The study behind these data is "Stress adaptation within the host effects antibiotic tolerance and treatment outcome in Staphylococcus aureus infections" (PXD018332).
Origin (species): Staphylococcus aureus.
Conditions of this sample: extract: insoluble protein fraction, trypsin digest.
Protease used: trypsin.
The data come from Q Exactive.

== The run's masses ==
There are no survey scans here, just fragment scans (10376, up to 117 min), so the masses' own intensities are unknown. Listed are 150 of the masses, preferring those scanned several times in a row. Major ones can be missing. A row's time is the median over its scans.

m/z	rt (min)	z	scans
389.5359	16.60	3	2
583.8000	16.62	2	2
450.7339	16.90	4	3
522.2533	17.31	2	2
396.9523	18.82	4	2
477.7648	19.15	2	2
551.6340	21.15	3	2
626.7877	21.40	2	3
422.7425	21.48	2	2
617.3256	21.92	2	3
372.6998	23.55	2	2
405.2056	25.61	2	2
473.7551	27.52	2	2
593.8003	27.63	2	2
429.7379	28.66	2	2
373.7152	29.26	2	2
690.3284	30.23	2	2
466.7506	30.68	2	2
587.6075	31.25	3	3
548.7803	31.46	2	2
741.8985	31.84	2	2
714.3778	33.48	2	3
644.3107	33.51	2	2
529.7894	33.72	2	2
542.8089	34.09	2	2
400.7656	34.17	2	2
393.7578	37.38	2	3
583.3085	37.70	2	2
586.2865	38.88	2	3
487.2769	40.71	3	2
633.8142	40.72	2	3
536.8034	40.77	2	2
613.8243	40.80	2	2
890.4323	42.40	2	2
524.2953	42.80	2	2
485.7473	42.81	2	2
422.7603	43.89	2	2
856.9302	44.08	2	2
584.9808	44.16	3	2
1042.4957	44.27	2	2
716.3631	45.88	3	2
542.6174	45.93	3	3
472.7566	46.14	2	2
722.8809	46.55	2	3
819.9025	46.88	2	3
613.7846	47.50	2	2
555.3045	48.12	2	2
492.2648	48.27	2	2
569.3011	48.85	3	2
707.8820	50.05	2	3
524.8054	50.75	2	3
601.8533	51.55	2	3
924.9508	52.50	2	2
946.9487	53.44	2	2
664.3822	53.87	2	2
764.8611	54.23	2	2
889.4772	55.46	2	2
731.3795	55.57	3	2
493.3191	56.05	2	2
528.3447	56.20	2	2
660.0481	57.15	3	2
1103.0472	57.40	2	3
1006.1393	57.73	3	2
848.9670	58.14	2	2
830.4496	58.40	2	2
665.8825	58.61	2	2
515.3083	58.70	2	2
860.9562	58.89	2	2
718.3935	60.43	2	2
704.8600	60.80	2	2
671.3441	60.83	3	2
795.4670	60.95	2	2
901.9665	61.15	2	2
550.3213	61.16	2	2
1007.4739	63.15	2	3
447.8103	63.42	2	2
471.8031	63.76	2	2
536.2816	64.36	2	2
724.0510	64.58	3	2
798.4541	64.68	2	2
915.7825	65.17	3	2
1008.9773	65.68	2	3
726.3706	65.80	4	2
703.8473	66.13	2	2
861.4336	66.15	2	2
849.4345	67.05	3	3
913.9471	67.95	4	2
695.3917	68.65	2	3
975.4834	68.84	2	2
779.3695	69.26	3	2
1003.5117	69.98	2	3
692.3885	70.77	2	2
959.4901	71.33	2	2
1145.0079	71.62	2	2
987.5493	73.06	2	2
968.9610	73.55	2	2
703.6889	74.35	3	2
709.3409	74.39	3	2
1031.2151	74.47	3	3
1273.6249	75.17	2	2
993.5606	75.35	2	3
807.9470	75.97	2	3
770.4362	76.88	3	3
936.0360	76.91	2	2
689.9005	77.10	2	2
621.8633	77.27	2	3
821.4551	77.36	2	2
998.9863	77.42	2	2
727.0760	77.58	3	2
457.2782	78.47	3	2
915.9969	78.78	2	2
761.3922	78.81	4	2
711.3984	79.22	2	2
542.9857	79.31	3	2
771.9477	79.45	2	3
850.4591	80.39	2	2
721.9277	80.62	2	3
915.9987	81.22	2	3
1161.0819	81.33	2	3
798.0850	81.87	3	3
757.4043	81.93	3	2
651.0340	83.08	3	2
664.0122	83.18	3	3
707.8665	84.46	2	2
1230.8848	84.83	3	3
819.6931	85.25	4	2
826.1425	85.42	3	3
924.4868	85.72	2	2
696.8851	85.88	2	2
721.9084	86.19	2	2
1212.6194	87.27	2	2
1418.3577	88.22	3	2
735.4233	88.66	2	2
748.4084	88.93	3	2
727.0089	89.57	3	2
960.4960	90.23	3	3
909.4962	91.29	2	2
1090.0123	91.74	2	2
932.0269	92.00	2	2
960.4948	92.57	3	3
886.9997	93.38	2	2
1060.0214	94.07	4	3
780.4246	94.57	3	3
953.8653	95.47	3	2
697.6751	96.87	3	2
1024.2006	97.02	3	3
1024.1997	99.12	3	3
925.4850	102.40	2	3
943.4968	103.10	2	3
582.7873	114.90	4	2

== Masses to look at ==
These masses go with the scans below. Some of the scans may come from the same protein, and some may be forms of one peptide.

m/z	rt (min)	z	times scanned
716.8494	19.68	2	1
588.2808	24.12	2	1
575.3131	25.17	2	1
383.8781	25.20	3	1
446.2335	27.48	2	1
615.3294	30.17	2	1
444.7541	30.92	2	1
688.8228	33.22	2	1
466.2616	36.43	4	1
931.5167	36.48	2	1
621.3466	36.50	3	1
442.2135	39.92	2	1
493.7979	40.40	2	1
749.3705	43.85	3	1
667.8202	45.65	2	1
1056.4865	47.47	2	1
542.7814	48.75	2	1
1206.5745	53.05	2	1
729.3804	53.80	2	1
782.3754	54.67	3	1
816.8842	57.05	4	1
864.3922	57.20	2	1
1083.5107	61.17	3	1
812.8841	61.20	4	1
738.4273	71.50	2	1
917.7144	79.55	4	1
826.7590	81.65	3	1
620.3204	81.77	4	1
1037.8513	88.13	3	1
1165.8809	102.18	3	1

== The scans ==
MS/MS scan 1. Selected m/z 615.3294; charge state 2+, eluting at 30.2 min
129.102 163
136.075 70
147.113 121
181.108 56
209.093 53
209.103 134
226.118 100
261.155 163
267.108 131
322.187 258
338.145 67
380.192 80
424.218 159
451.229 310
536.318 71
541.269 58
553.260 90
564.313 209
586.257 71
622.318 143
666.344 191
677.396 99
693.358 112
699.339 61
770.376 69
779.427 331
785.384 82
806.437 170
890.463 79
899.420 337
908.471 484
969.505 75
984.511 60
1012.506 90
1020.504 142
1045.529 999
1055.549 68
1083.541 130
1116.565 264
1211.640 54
Matches:
1. IAHEILEYNK (confidence 99%)
Fragment matches: 129.10 y1-18, 136.08 imm Y, 147.11 y1, 181.11 internal-AH-28, 209.10 internal-AH, 261.16 y2, 267.11 internal-HE, 322.19 b3, 338.15 internal-AHE, 380.19 internal-HEI, 424.22 y3, 451.23 b4, 536.32 a5, 553.26 y4, 564.31 b5, 666.34 y5, 677.40 b6, 779.43 y6, 806.44 b7, 890.46 y7-18, 908.47 y7, 969.51 b8, 1045.53 y8, 1055.55 a9, 1083.54 b9, 1116.57 y9

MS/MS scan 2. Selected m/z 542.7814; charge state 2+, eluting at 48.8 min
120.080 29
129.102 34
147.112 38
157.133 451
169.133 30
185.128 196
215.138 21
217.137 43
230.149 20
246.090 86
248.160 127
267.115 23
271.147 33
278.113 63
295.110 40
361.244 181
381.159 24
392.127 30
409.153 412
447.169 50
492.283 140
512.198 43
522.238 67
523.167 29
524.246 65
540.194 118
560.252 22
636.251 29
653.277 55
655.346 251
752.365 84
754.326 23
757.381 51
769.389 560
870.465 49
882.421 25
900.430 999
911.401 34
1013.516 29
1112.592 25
Matches:
1. ALMNYMITK (confidence 99%)
Fragment matches: 129.10 y1-18, 147.11 y1, 157.13 a2, 185.13 b2, 215.14 internal-IT, 230.15 y2-18, 246.09 internal-MN, 248.16 y2, 267.12 internal-YM-28, 278.11 internal-NY, 295.11 internal-YM, 361.24 y3, 409.15 internal-MNY, 492.28 y4, 522.24 internal-LMNY, 540.19 internal-MNYM, 655.35 y5, 752.37 y6-17, 769.39 y6, 882.42 y7-18, 900.43 y7, 1013.52 y8

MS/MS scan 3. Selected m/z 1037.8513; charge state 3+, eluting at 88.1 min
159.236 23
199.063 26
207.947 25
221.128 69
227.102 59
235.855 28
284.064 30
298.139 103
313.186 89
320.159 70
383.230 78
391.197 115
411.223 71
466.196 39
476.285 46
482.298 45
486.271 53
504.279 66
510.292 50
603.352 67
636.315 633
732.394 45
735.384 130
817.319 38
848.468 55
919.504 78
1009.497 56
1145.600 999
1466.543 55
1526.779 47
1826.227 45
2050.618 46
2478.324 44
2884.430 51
Matches:
1. TFAAIVENYQNEDGTVTIPEALVPFMGGK (confidence 90%)
Fragment matches: 221.13 a2, 227.10 internal-PE, 298.14 internal-PEA, 320.16 b3, 391.20 b4, 411.22 internal-IPEA, 476.29 a5, 486.27 b5-18, 504.28 b5, 510.29 internal-PEALV, 603.35 b6, 636.32 y6, 732.39 b7, 735.38 y7, 848.47 y8, 919.50 y9, 1009.50 b9, 1145.60 y11

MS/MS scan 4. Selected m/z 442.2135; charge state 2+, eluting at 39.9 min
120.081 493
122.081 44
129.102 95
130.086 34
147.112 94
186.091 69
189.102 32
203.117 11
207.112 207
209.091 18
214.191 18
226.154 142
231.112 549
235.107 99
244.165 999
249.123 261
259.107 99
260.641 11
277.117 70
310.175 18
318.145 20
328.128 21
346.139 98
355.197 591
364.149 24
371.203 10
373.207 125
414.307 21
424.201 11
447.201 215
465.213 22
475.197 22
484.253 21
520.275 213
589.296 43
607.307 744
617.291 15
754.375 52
Matches:
1. EFSFEPK (confidence 99%)
Fragment matches: 120.08 imm F, 129.10 y1-18, 130.09 y1-17, 147.11 y1, 207.11 internal-FS-28, 226.15 y2-18, 235.11 internal-FS, 244.17 y2, 249.12 a2, 259.11 b2-18, 260.64 y4(2+), 277.12 b2, 346.14 b3-18, 355.20 y3-18, 364.15 b3, 373.21 y3, 520.28 y4, 589.30 y5-18, 607.31 y5, 754.38 y6

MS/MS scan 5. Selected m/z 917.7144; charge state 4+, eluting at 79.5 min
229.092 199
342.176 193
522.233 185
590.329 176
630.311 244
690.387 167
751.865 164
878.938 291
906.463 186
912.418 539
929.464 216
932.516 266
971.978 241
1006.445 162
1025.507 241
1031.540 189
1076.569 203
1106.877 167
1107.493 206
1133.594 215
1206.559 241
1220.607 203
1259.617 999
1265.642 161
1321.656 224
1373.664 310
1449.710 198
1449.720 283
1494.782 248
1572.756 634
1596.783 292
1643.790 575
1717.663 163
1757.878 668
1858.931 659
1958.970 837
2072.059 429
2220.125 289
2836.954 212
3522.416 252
Matches:
1. TQPIHIEIGSGMGQFITTLAAQNPHINYISMER (confidence 99%)
Fragment matches: 522.23 y4, 590.33 internal-PIHIE, 630.31 y10(2+), 690.39 b6, 878.94 y15(2+), 912.42 y7, 929.46 y16(2+), 932.52 b8, 1025.51 y8, 1076.57 b10, 1133.59 b11, 1259.62 y10, 1321.66 b13, 1373.66 y11, 1449.72 b14, 1572.76 y13, 1596.78 b15, 1643.79 y14, 1958.97 y17, 2072.06 y18

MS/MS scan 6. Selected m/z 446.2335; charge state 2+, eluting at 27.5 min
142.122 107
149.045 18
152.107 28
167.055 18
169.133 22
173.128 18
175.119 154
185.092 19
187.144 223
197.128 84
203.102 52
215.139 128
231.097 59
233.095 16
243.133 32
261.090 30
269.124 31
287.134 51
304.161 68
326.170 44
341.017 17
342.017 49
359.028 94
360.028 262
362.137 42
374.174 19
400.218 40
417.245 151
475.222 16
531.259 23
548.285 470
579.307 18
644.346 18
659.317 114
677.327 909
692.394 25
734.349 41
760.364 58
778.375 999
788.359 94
Matches:
1. ITEMIER (confidence 99%)
Fragment matches: 175.12 y1, 187.14 a2, 197.13 b2-18, 203.10 internal-TE-28, 215.14 b2, 231.10 internal-TE, 233.10 internal-EM-28, 243.13 internal-IE, 261.09 internal-EM, 287.13 y2-17, 304.16 y2, 326.17 b3-18, 362.14 internal-TEM, 374.17 internal-EMI, 400.22 y3-17, 417.25 y3, 475.22 b4, 531.26 y4-17, 548.29 y4, 659.32 y5-18, 677.33 y5, 760.36 y6-18, 778.38 y6

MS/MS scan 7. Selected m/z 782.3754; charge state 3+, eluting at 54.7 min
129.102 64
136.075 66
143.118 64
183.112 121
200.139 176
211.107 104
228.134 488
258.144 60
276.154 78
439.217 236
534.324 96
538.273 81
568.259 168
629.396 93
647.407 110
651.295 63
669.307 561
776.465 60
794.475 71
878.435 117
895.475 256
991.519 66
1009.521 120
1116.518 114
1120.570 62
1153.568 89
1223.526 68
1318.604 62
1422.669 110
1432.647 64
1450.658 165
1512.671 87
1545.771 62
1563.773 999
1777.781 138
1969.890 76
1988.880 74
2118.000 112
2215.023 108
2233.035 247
Matches:
1. INLNLHQEDDGSNILTEYEK (confidence 90%)
Fragment matches: 129.10 y1-18, 136.08 imm Y, 200.14 a2, 211.11 b2-17, 228.13 b2, 258.14 y2-18, 276.15 y2, 439.22 y3, 568.26 y4, 651.30 y5-18, 669.31 y5, 895.48 y7, 1009.52 y8, 1116.52 y19(2+), 1153.57 y10, 1318.60 b12-18, 1432.65 b13-18, 1450.66 b13, 1512.67 y13, 1777.78 y15, 2118.00 y18, 2215.02 y19-17

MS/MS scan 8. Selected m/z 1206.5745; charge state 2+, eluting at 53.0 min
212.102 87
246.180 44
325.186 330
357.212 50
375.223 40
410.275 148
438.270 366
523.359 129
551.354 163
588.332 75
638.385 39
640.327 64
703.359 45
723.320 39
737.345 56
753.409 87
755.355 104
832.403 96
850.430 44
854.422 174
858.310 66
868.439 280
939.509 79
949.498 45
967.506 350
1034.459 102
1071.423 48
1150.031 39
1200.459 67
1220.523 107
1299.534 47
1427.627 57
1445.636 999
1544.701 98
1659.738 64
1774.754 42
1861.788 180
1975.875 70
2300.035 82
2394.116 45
Matches:
1. IPNLISDDVPQGESDEDNVEVK (confidence 99%)
Fragment matches: 212.10 internal-PN, 246.18 y2, 325.19 b3, 357.21 y3-18, 375.22 y3, 410.28 a4, 438.27 b4, 523.36 a5, 551.35 b5, 588.33 y5, 638.39 b6, 640.33 internal-PNLISD, 703.36 y6, 723.32 y13(2+), 753.41 b7, 832.40 y7, 850.43 b8-18, 868.44 b8, 939.51 a9, 949.50 b9-18, 967.51 b9, 1034.46 y9, 1150.03 y21(2+), 1220.52 y11, 1427.63 y13-18, 1445.64 y13, 1544.70 y14, 1659.74 y15, 1774.75 y16, 1861.79 y17

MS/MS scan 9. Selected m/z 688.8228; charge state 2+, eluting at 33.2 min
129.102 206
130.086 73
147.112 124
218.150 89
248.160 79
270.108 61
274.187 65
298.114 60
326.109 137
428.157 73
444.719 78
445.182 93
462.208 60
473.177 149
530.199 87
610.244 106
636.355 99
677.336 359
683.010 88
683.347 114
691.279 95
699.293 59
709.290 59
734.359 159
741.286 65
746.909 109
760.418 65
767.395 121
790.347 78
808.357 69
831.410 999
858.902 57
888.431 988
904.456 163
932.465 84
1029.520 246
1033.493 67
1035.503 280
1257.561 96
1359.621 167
Matches:
1. DDIEHMSSLTTK (confidence 90%)
Fragment matches: 129.10 y1-18, 130.09 y1-17, 147.11 y1, 248.16 y2, 610.24 b5, 636.36 y6, 741.29 b6, 767.40 y7, 904.46 y8, 1033.49 y9

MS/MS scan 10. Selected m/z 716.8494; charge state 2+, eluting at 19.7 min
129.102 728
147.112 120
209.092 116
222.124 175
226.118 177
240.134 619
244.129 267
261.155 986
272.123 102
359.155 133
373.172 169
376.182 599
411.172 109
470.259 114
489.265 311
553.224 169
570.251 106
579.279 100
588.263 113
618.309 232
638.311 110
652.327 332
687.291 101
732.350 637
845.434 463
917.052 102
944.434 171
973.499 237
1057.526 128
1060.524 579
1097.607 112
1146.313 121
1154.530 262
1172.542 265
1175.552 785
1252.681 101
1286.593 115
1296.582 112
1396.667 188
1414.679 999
Matches:
1. EKDSQLNEIDNK (confidence 99%)
Fragment matches: 129.10 y1-18, 147.11 y1, 240.13 b2-18, 244.13 y2-17, 261.16 y2, 359.16 y3-17, 373.17 b3, 376.18 y3, 470.26 internal-LNEI, 489.27 y4, 570.25 b5-18, 579.28 y10-18(2+), 588.26 b5, 618.31 y5, 652.33 y11(2+), 732.35 y6, 845.43 y7, 944.43 b8, 973.50 y8, 1060.52 y9, 1154.53 b10-18, 1172.54 b10, 1175.55 y10, 1286.59 b11

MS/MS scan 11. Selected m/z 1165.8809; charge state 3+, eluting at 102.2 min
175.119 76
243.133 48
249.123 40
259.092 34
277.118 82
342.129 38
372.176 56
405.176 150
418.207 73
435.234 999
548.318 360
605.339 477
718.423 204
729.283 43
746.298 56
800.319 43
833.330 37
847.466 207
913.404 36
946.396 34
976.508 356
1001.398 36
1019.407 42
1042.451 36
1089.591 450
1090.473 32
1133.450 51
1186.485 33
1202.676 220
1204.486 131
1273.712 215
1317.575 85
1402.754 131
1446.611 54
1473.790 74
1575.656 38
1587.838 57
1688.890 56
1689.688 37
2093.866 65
Matches:
1. FEQPEDSWNALEEMTTNAEAILEELGLPYR (confidence 99%)
Fragment matches: 175.12 y1, 243.13 internal-LE, 249.12 a2, 259.09 internal-EE, 277.12 b2, 342.13 internal-PED, 372.18 internal-LEE, 405.18 b3, 418.21 y3-17, 435.23 y3, 548.32 y4, 605.34 y5, 718.42 y6, 729.28 internal-PEDSWN, 746.30 b6, 833.33 b7, 847.47 y7, 976.51 y8, 1001.40 b8-18, 1019.41 b8, 1089.59 y9, 1133.45 b9, 1186.49 b10-18, 1202.68 y10, 1204.49 b10, 1273.71 y11, 1317.58 b11, 1402.75 y12, 1446.61 b12, 1473.79 y13, 1575.66 b13, 1587.84 y14, 1688.89 y15, 2093.87 b18

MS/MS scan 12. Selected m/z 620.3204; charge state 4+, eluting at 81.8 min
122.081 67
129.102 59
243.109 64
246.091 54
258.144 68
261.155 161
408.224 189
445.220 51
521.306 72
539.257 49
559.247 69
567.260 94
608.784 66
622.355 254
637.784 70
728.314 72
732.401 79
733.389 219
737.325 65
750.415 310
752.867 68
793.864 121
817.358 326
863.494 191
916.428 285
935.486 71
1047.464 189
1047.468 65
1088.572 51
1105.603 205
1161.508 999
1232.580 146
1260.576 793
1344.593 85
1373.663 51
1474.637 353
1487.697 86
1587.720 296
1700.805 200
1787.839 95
Matches:
1. HQIEGHDVMNVINQLQTLFNK (confidence 99%)
Fragment matches: 129.10 y1-18, 243.11 internal-NQ, 246.09 internal-MN, 261.16 y2, 408.22 y3, 521.31 y4, 539.26 b14(3+), 622.36 y5, 732.40 y6-18, 733.39 y6-17, 750.42 y6, 817.36 b7, 863.49 y7, 916.43 b8, 1047.47 b9, 1088.57 y9-17, 1105.60 y9, 1161.51 b10, 1232.58 a11, 1260.58 b11, 1373.66 b12, 1487.70 b13

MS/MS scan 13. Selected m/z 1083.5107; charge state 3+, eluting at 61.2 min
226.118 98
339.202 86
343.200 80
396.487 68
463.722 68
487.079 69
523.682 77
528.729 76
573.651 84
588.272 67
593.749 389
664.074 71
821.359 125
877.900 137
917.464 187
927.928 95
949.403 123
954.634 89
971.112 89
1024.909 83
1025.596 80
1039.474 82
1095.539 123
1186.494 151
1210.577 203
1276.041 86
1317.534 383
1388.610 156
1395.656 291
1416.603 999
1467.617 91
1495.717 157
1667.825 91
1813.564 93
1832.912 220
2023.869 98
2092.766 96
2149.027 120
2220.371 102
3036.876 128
Matches:
1. HTTQHGYTEMMVPQLVNADTMYGTGQLPK (confidence 90%)
Fragment matches: 226.12 internal-PQ, 339.20 internal-PQL, 593.75 b10(2+), 821.36 b14(2+), 877.90 b15(2+), 1095.54 y10, 1186.49 b10, 1210.58 y11, 1317.53 b11, 1388.61 a12, 1395.66 y13, 1416.60 b12, 1832.91 y17

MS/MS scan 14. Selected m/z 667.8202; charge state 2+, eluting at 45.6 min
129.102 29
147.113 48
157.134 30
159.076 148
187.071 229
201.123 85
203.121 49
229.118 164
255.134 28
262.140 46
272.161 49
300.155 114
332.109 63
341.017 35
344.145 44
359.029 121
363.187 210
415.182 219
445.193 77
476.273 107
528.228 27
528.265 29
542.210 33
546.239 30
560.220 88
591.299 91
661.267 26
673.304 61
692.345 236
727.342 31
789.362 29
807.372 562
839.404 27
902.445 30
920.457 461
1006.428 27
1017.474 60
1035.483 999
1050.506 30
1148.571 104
Matches:
1. DAIDIDTDITDK (confidence 99%)
Fragment matches: 129.10 y1-18, 147.11 y1, 159.08 a2, 187.07 b2, 201.12 internal-ID-28, 229.12 internal-ID, 262.14 y2, 272.16 a3, 300.16 b3, 332.11 internal-DTD, 344.15 internal-DID, 363.19 y3, 415.18 b4, 445.19 internal-DIDT, 476.27 y4, 528.27 b5, 591.30 y5, 692.35 y6, 789.36 y7-18, 807.37 y7, 902.45 y8-18, 920.46 y8, 1017.47 y9-18, 1035.48 y9, 1148.57 y10

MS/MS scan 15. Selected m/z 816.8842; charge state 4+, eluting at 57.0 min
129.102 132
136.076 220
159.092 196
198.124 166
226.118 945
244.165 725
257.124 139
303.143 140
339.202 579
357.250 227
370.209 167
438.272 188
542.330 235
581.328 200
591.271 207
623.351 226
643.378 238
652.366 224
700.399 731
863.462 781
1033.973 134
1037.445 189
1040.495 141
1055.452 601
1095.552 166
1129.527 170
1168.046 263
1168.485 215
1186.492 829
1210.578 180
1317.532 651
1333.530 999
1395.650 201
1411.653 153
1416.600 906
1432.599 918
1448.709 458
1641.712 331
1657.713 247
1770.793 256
Compared with scan 13, the neutral mass is about 16.00 Da heavier. The peaks in common include that scan's b10, y10, y11 and y13. Shifted by that mass: that scan's b11 to 1333.53, b12 to 1432.60.
Matches:
1. HTTQHGYTEMM[Oxidation]VPQLVNADTMYGTGQLPK (confidence 95%)
Fragment matches: 129.10 y1-18, 136.08 imm Y, 198.12 internal-PQ-28, 226.12 internal-PQ, 244.17 y2, 303.14 b5(2+), 339.20 internal-PQL, 357.25 y3, 438.27 internal-VPQL, 542.33 y5, 623.35 internal-PQLVNA, 643.38 y6, 700.40 y7, 863.46 y8, 1037.45 b9-18, 1055.45 b9, 1095.55 y10, 1168.49 b10-18, 1186.49 b10, 1210.58 y11, 1333.53 b11, 1395.65 y13, 1432.60 b12, 1657.71 b14, 1770.79 b15

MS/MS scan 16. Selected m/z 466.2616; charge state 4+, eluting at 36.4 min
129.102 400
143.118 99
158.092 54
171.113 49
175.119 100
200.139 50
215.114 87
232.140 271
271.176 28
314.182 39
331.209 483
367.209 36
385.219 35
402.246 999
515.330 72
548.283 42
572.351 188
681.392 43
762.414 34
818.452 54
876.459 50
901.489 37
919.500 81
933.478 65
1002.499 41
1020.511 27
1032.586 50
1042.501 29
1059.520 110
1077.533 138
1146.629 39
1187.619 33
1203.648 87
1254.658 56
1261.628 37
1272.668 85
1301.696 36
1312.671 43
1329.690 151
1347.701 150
Matches:
1. AAKPELAHTLNGSGLAVGR (confidence 99%)
Fragment matches: 143.12 internal-GL-28, 158.09 y1-17, 171.11 internal-GL, 175.12 y1, 200.14 internal-AK, 215.11 y2-17, 232.14 y2, 271.18 b3, 314.18 y3-17, 331.21 y3, 385.22 y4-17, 402.25 y4, 515.33 y5, 548.28 internal-PELAH, 572.35 y6, 681.39 b7, 818.45 b8, 901.49 b9-18, 919.50 b9, 1032.59 b10, 1146.63 b11, 1203.65 b12, 1272.67 b13-18, 1329.69 b14-18, 1347.70 b14

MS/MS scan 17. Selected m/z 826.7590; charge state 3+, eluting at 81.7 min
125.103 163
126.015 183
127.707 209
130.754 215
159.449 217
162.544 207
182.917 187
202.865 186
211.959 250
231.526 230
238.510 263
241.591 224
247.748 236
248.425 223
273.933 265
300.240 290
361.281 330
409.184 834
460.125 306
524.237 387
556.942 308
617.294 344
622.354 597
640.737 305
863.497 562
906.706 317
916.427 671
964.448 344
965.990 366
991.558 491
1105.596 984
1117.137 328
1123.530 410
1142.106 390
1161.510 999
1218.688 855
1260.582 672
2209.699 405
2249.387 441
The same neutral mass as scan 12, in a different charge state and at about the same time. The peaks in common include that scan's b8, b10, b11, y5, y7 and y9.
Matches:
1. HQIEGHDVMNVINQLQTLFNK (confidence 90%)
Fragment matches: 409.18 b7(2+), 524.24 b9(2+), 622.35 y5, 863.50 y7, 916.43 b8, 991.56 y8, 1105.60 y9, 1161.51 b10, 1218.69 y10, 1260.58 b11

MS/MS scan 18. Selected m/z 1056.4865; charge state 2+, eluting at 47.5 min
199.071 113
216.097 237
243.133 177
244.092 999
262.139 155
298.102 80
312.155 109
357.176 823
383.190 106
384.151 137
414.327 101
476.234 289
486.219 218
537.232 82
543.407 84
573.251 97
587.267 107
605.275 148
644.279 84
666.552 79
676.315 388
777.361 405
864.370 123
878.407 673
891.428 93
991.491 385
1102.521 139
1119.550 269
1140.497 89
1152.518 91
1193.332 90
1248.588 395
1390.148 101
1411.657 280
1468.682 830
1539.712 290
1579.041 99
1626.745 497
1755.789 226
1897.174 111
Matches:
1. NEIESAGYEQLTTAEDVDK (confidence 99%)
Fragment matches: 216.10 a2, 243.13 internal-EI, 244.09 b2, 262.14 y2, 357.18 b3, 476.23 y4, 486.22 b4, 573.25 b5, 587.27 y5-18, 605.28 y5, 676.32 y6, 777.36 y7, 864.37 b8, 878.41 y8, 991.49 y9, 1102.52 y10-17, 1119.55 y10, 1248.59 y11, 1411.66 y12, 1468.68 y13, 1539.71 y14, 1626.75 y15, 1755.79 y16

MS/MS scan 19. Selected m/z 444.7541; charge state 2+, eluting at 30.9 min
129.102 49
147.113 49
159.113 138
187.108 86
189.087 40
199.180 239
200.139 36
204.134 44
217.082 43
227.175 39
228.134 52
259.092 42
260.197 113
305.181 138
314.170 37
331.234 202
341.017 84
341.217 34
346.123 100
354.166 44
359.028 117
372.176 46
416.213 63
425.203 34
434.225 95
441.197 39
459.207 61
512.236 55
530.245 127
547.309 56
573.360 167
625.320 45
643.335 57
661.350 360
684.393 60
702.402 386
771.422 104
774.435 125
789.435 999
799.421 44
Matches:
1. VSEEIALK (confidence 99%)
Fragment matches: 129.10 y1-18, 147.11 y1, 159.11 a2, 187.11 b2, 189.09 internal-SE-28, 217.08 internal-SE, 259.09 internal-EE, 260.20 y2, 314.17 internal-EIA, 331.23 y3, 346.12 internal-SEE, 354.17 internal-EEI-18, 372.18 internal-EEI, 459.21 internal-SEEI, 573.36 y5, 684.39 y6-18, 702.40 y6, 771.42 y7-18, 789.44 y7

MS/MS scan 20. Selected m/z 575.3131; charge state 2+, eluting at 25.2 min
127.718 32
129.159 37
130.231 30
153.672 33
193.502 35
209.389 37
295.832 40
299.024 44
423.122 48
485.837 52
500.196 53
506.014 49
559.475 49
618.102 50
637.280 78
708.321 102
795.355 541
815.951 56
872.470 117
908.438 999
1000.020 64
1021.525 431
Matches:
1. KLISATEEMK (confidence 99%)
Fragment matches: 637.28 y5, 708.32 y6, 795.36 y7, 872.47 b8, 908.44 y8, 1021.53 y9

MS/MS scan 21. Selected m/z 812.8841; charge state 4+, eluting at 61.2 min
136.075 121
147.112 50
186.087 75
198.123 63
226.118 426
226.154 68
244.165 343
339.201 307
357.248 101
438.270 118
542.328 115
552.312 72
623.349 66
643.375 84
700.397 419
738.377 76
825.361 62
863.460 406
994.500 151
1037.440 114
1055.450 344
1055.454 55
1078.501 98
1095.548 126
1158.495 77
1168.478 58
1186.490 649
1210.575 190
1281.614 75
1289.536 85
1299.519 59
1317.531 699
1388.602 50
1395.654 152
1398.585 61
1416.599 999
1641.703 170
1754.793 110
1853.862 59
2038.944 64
The same neutral mass as scan 13, at another charge and at about the same time. Shared peaks include that scan's b10, b11, b12, y10, y11 and y13.
Matches:
1. HTTQHGYTEMMVPQLVNADTMYGTGQLPK (confidence 99%)
Fragment matches: 136.08 imm Y, 147.11 y1, 186.09 internal-NA, 198.12 internal-PQ-28, 226.12 internal-PQ, 226.15 y2-18, 244.17 y2, 339.20 internal-PQL, 357.25 y3, 438.27 internal-VPQL, 542.33 y5, 552.31 internal-PQLVN, 623.35 internal-PQLVNA, 643.38 y6, 700.40 y7, 825.36 b7, 863.46 y8, 994.50 y9, 1037.44 b9-18, 1055.45 b9, 1095.55 y10, 1158.50 a10, 1168.48 b10-18, 1186.49 b10, 1210.58 y11, 1281.61 y12, 1289.54 a11, 1299.52 b11-18, 1317.53 b11, 1388.60 a12, 1395.65 y13, 1398.59 b12-18, 1416.60 b12, 1641.70 b14, 1754.79 b15, 1853.86 b16, 2038.94 b18

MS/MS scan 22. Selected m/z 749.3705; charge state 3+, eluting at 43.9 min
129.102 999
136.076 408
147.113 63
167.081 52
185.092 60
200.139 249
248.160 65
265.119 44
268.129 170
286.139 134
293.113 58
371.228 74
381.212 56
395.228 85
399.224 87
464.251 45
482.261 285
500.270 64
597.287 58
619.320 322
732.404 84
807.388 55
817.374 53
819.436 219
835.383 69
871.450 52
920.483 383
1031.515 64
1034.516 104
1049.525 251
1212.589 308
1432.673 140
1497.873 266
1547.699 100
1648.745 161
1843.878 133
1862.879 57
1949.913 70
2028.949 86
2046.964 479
Matches:
1. AKPSTLTDGYYETSIHSFTK (confidence 99%)
Fragment matches: 129.10 y1-18, 136.08 imm Y, 147.11 y1, 167.08 internal-PS-18, 185.09 internal-PS, 200.14 b2, 248.16 y2, 265.12 internal-YE-28, 268.13 internal-PST-18, 286.14 internal-PST, 293.11 internal-YE, 395.23 y3, 399.22 internal-PSTL, 464.25 y4-18, 482.26 y4, 500.27 internal-PSTLT, 619.32 y5, 732.40 y6, 819.44 y7, 871.45 b9, 920.48 y8, 1031.52 y9-18, 1034.52 b10, 1049.53 y9, 1212.59 y10, 1432.67 y12, 1547.70 y13, 1648.75 y14, 1862.88 y16, 1949.91 y17, 2028.95 y18-18, 2046.96 y18

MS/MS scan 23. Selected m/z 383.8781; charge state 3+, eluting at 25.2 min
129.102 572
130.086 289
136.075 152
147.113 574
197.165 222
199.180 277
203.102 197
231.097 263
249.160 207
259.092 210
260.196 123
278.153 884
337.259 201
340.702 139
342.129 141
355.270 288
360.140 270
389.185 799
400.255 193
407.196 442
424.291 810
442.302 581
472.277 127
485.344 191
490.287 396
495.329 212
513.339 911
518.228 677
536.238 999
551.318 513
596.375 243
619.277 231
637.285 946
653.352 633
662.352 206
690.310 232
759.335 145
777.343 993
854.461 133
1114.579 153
Matches:
1. KLISATEEMK (confidence 99%)
Fragment matches: 129.10 y1-18, 130.09 y1-17, 147.11 y1, 203.10 internal-TE-28, 231.10 internal-TE, 259.09 internal-EE, 278.15 y2, 337.26 b3-18, 342.13 internal-TEE-18, 355.27 b3, 360.14 internal-TEE, 389.19 y3-18, 407.20 y3, 424.29 b4-18, 442.30 b4, 485.34 a5, 495.33 b5-18, 513.34 b5, 518.23 y4-18, 536.24 y4, 596.38 b6-18, 619.28 y5-18, 637.29 y5, 690.31 y6-18, 777.34 y7-18, 854.46 b8-18

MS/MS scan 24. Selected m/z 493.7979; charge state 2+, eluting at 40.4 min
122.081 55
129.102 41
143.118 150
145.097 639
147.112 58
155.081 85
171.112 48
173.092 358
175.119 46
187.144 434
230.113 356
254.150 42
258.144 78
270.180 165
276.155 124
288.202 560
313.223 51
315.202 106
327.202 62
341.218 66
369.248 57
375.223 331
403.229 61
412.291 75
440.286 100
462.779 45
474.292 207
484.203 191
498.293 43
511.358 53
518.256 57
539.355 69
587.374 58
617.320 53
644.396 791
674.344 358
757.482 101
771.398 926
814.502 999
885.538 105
Matches:
1. TAGIGIVVEK (confidence 99%)
Fragment matches: 129.10 y1-18, 143.12 internal-GI-28, 145.10 a2, 147.11 y1, 155.08 b2-18, 171.11 internal-GI, 173.09 b2, 230.11 b3, 258.14 y2-18, 270.18 internal-GIV, 276.16 y2, 341.22 internal-GIGI, 369.25 internal-GIVV, 375.22 y3, 474.29 y4, 587.37 y5, 644.40 y6, 757.48 y7, 814.50 y8, 885.54 y9

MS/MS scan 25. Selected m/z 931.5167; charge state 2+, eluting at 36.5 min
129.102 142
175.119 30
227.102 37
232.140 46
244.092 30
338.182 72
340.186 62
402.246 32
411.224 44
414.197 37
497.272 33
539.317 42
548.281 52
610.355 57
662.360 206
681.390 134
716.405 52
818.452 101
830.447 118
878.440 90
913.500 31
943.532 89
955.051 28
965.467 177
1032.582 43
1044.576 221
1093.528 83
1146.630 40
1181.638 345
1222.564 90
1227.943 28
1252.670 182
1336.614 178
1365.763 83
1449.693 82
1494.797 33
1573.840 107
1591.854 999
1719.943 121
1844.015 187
The same neutral mass as scan 16, in a different charge state and at about the same time. Recurring here: scan 16's b7, b8, b10, b11, y1, y2 and y4.
Matches:
1. AAKPELAHTLNGSGLAVGR (confidence 99%)
Fragment matches: 175.12 y1, 227.10 internal-PE, 232.14 y2, 340.19 internal-PEL, 402.25 y4, 411.22 internal-PELA, 497.27 b5, 548.28 internal-PELAH, 610.36 b6, 681.39 b7, 716.41 y8, 818.45 b8, 830.45 y9, 943.53 y10, 1032.58 b10, 1044.58 y11, 1146.63 b11, 1181.64 y12, 1252.67 y13, 1365.76 y14, 1494.80 y15, 1573.84 y16-18, 1591.85 y16, 1719.94 y17

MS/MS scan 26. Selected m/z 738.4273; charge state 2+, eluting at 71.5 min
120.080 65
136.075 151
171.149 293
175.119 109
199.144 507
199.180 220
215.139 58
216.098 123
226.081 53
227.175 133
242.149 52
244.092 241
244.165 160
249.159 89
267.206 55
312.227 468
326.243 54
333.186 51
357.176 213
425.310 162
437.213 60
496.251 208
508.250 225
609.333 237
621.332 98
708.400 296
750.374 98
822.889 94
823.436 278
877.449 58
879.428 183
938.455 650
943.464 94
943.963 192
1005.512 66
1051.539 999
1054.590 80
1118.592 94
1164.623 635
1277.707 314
Matches:
1. VVIIIDDVLYTGR (confidence 99%)
Fragment matches: 136.08 imm Y, 171.15 a2, 175.12 y1, 199.14 b2, 199.18 internal-II-28, 227.18 internal-II, 312.23 b3, 326.24 internal-VII, 333.19 y3, 425.31 b4, 496.25 y4, 609.33 y5, 708.40 y6, 823.44 y7, 938.46 y8, 1051.54 y9, 1164.62 y10, 1277.71 y11
Likely co-fragmented peptide: NEILQLM[Oxidation]MLEPK, 2+, precursor 737.88. Ions: 244.09 b2, 244.17 y2, 357.18 b3, 877.45 y7, 1005.51 y8, 1118.59 y9

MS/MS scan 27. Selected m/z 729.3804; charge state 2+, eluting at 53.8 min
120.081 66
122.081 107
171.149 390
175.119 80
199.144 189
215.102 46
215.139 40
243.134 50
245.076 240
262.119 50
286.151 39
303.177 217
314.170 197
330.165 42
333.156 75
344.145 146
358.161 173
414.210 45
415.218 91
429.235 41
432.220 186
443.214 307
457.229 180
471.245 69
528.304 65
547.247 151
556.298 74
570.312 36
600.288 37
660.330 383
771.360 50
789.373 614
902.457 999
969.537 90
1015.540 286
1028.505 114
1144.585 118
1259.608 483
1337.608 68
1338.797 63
Matches:
1. VVDEILELDEQR (confidence 99%)
Fragment matches: 171.15 a2, 175.12 y1, 199.14 b2, 215.10 internal-VD, 215.14 internal-EI-28, 243.13 internal-EI, 245.08 internal-DE, 286.15 y2-17, 303.18 y2, 314.17 b3, 344.15 internal-VDE, 358.16 internal-DEI, 414.21 y3-18, 415.22 a4, 432.22 y3, 443.21 b4, 457.23 internal-VDEI, 471.25 internal-DEIL, 528.30 a5, 547.25 y4, 556.30 b5, 660.33 y5, 771.36 y6-18, 789.37 y6, 902.46 y7, 1015.54 y8, 1144.59 y9, 1259.61 y10

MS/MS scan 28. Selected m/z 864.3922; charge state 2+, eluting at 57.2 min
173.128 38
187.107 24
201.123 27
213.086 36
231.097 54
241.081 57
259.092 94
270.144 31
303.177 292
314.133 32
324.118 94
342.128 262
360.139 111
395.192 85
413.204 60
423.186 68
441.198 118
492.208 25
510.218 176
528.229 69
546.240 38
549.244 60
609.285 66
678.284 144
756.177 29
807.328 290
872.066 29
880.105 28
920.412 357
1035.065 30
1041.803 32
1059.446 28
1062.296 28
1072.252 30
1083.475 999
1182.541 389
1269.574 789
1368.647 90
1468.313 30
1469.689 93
Matches:
1. EETVSVYLEEMDQR (confidence 99%)
Fragment matches: 173.13 internal-TV-28, 187.11 internal-VS, 201.12 internal-TV, 231.10 a2, 241.08 b2-18, 259.09 b2, 303.18 y2, 342.13 b3-18, 360.14 b3, 441.20 b4-18, 528.23 b5-18, 546.24 b5, 549.24 y4, 678.28 y5, 807.33 y6, 920.41 y7, 1083.48 y8, 1182.54 y9, 1269.57 y10, 1368.65 y11, 1469.69 y12

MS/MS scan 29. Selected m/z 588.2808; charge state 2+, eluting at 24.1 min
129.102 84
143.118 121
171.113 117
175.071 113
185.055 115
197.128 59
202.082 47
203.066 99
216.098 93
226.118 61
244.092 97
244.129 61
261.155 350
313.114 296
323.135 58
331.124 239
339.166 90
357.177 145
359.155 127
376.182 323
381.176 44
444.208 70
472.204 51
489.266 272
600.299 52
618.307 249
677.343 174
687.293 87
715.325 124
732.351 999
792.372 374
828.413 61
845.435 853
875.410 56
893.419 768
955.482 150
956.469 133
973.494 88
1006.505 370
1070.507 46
Relative to scan 10, this peptide measures about 257.14 Da lighter. Recurring here: scan 10's y2, y3, y4, y5, y6, y7 and y8. Shifted by that mass: scan 10's b5 to 331.12 (b3 here), b8 to 687.29 (b6 here).
Matches:
1. DSQLNEIDNK (confidence 99%)
Fragment matches: 129.10 y1-18, 175.07 a2, 185.06 b2-18, 203.07 b2, 216.10 internal-SQ, 244.09 internal-NE, 244.13 y2-17, 261.16 y2, 313.11 b3-18, 331.12 b3, 339.17 internal-LNE-18, 357.18 internal-LNE, 359.16 y3-17, 376.18 y3, 444.21 b4, 472.20 internal-NEID, 489.27 y4, 600.30 y5-18, 618.31 y5, 687.29 b6, 715.33 y6-17, 732.35 y6, 828.41 y7-17, 845.44 y7, 955.48 y8-18, 956.47 y8-17, 973.49 y8

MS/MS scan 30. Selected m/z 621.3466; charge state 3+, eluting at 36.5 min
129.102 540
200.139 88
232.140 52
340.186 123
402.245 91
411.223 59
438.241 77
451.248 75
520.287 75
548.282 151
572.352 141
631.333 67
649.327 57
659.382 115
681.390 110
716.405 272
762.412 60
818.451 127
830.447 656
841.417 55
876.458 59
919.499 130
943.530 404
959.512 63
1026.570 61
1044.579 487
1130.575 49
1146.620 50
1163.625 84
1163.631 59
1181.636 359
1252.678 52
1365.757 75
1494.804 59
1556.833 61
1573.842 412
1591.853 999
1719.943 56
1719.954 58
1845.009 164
Same neutral mass as scan 16, in a different charge state and at about the same time. Recurring here: that scan's b7, b8, b9, b11, y2, y4 and y6.
Matches:
1. AAKPELAHTLNGSGLAVGR (confidence 99%)
Fragment matches: 200.14 internal-AK, 232.14 y2, 340.19 internal-PEL, 402.25 y4, 411.22 internal-PELA, 451.25 b9-18(2+), 548.28 internal-PELAH, 572.35 y6, 649.33 internal-PELAHT, 659.38 y7, 681.39 b7, 716.41 y8, 818.45 b8, 830.45 y9, 919.50 b9, 943.53 y10, 1026.57 y11-18, 1044.58 y11, 1146.62 b11, 1163.63 y12-18, 1181.64 y12, 1252.68 y13, 1365.76 y14, 1494.80 y15, 1573.84 y16-18, 1591.85 y16, 1719.95 y17

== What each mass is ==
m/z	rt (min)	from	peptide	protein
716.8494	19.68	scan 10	EKDSQLNEIDNK	serS
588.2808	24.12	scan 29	DSQLNEIDNK	serS
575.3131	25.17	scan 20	KLISATEEMK	serS
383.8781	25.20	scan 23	KLISATEEMK	serS
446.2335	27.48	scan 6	ITEMIER	SAV1514
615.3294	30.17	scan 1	IAHEILEYNK	pyrR
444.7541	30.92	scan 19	VSEEIALK	serS
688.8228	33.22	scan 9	DDIEHMSSLTTK	pyrR
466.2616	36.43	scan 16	AAKPELAHTLNGSGLAVGR	serS
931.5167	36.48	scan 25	AAKPELAHTLNGSGLAVGR	serS
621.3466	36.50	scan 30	AAKPELAHTLNGSGLAVGR	serS
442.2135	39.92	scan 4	EFSFEPK	serS
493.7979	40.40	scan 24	TAGIGIVVEK	xpt
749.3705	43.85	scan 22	AKPSTLTDGYYETSIHSFTK	xpt
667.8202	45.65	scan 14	DAIDIDTDITDK	pyrR
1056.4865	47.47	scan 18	NEIESAGYEQLTTAEDVDK	SAV1514
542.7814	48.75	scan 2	ALMNYMITK	serS
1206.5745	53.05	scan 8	IPNLISDDVPQGESDEDNVEVK	serS
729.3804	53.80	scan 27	VVDEILELDEQR	serS
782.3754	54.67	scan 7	INLNLHQEDDGSNILTEYEK	trmB
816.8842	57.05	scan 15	HTTQHGYTEMM[Oxidation]VPQLVNADTMYGTGQLPK	serS
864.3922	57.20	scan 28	EETVSVYLEEMDQR	pyrR
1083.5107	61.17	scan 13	HTTQHGYTEMMVPQLVNADTMYGTGQLPK	serS
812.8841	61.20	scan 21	HTTQHGYTEMMVPQLVNADTMYGTGQLPK	serS
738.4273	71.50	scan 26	VVIIIDDVLYTGR	pyrR
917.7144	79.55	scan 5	TQPIHIEIGSGMGQFITTLAAQNPHINYISMER	trmB
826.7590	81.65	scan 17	HQIEGHDVMNVINQLQTLFNK	SAV1514
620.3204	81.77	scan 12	HQIEGHDVMNVINQLQTLFNK	SAV1514
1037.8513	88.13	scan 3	TFAAIVENYQNEDGTVTIPEALVPFMGGK	serS
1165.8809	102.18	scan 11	FEQPEDSWNALEEMTTNAEAILEELGLPYR	serS

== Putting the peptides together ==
- Scans 1, 9, 14, 26 and 28: 5 peptides of Bifunctional protein PyrR (pyrR, P65943). These scans cover residues 19-28, 73-109 and 156-169 of its 175 residues.
- Scans 2, 3, 4, 8, 10, 11, 13, 15, 16, 19, 20, 21, 23, 25, 27, 29 and 30: 12 peptides of Serine--tRNA ligase (serS, P61083). These scans cover residues 27-38, 40-49, 55-62, 85-96, 104-125, 132-138, 176-213, 289-318 and 373-420 of its 428 residues.
- Scans 5 and 7: 2 peptides of tRNA (guanine-N(7)-)-methyltransferase (trmB, P67500). These scans cover residues 37-69 and 175-194 of its 214 residues.
- Scans 6, 12, 17 and 18: 3 peptides of Bacilliredoxin SAV1514 (SAV1514, Q99TX9). These scans cover residues 18-36 and 113-140 of its 145 residues.
- Scans 22 and 24: 2 peptides of Xanthine phosphoribosyltransferase (xpt, Q99WJ1). These scans cover residues 82-101 and 147-156 of its 192 residues.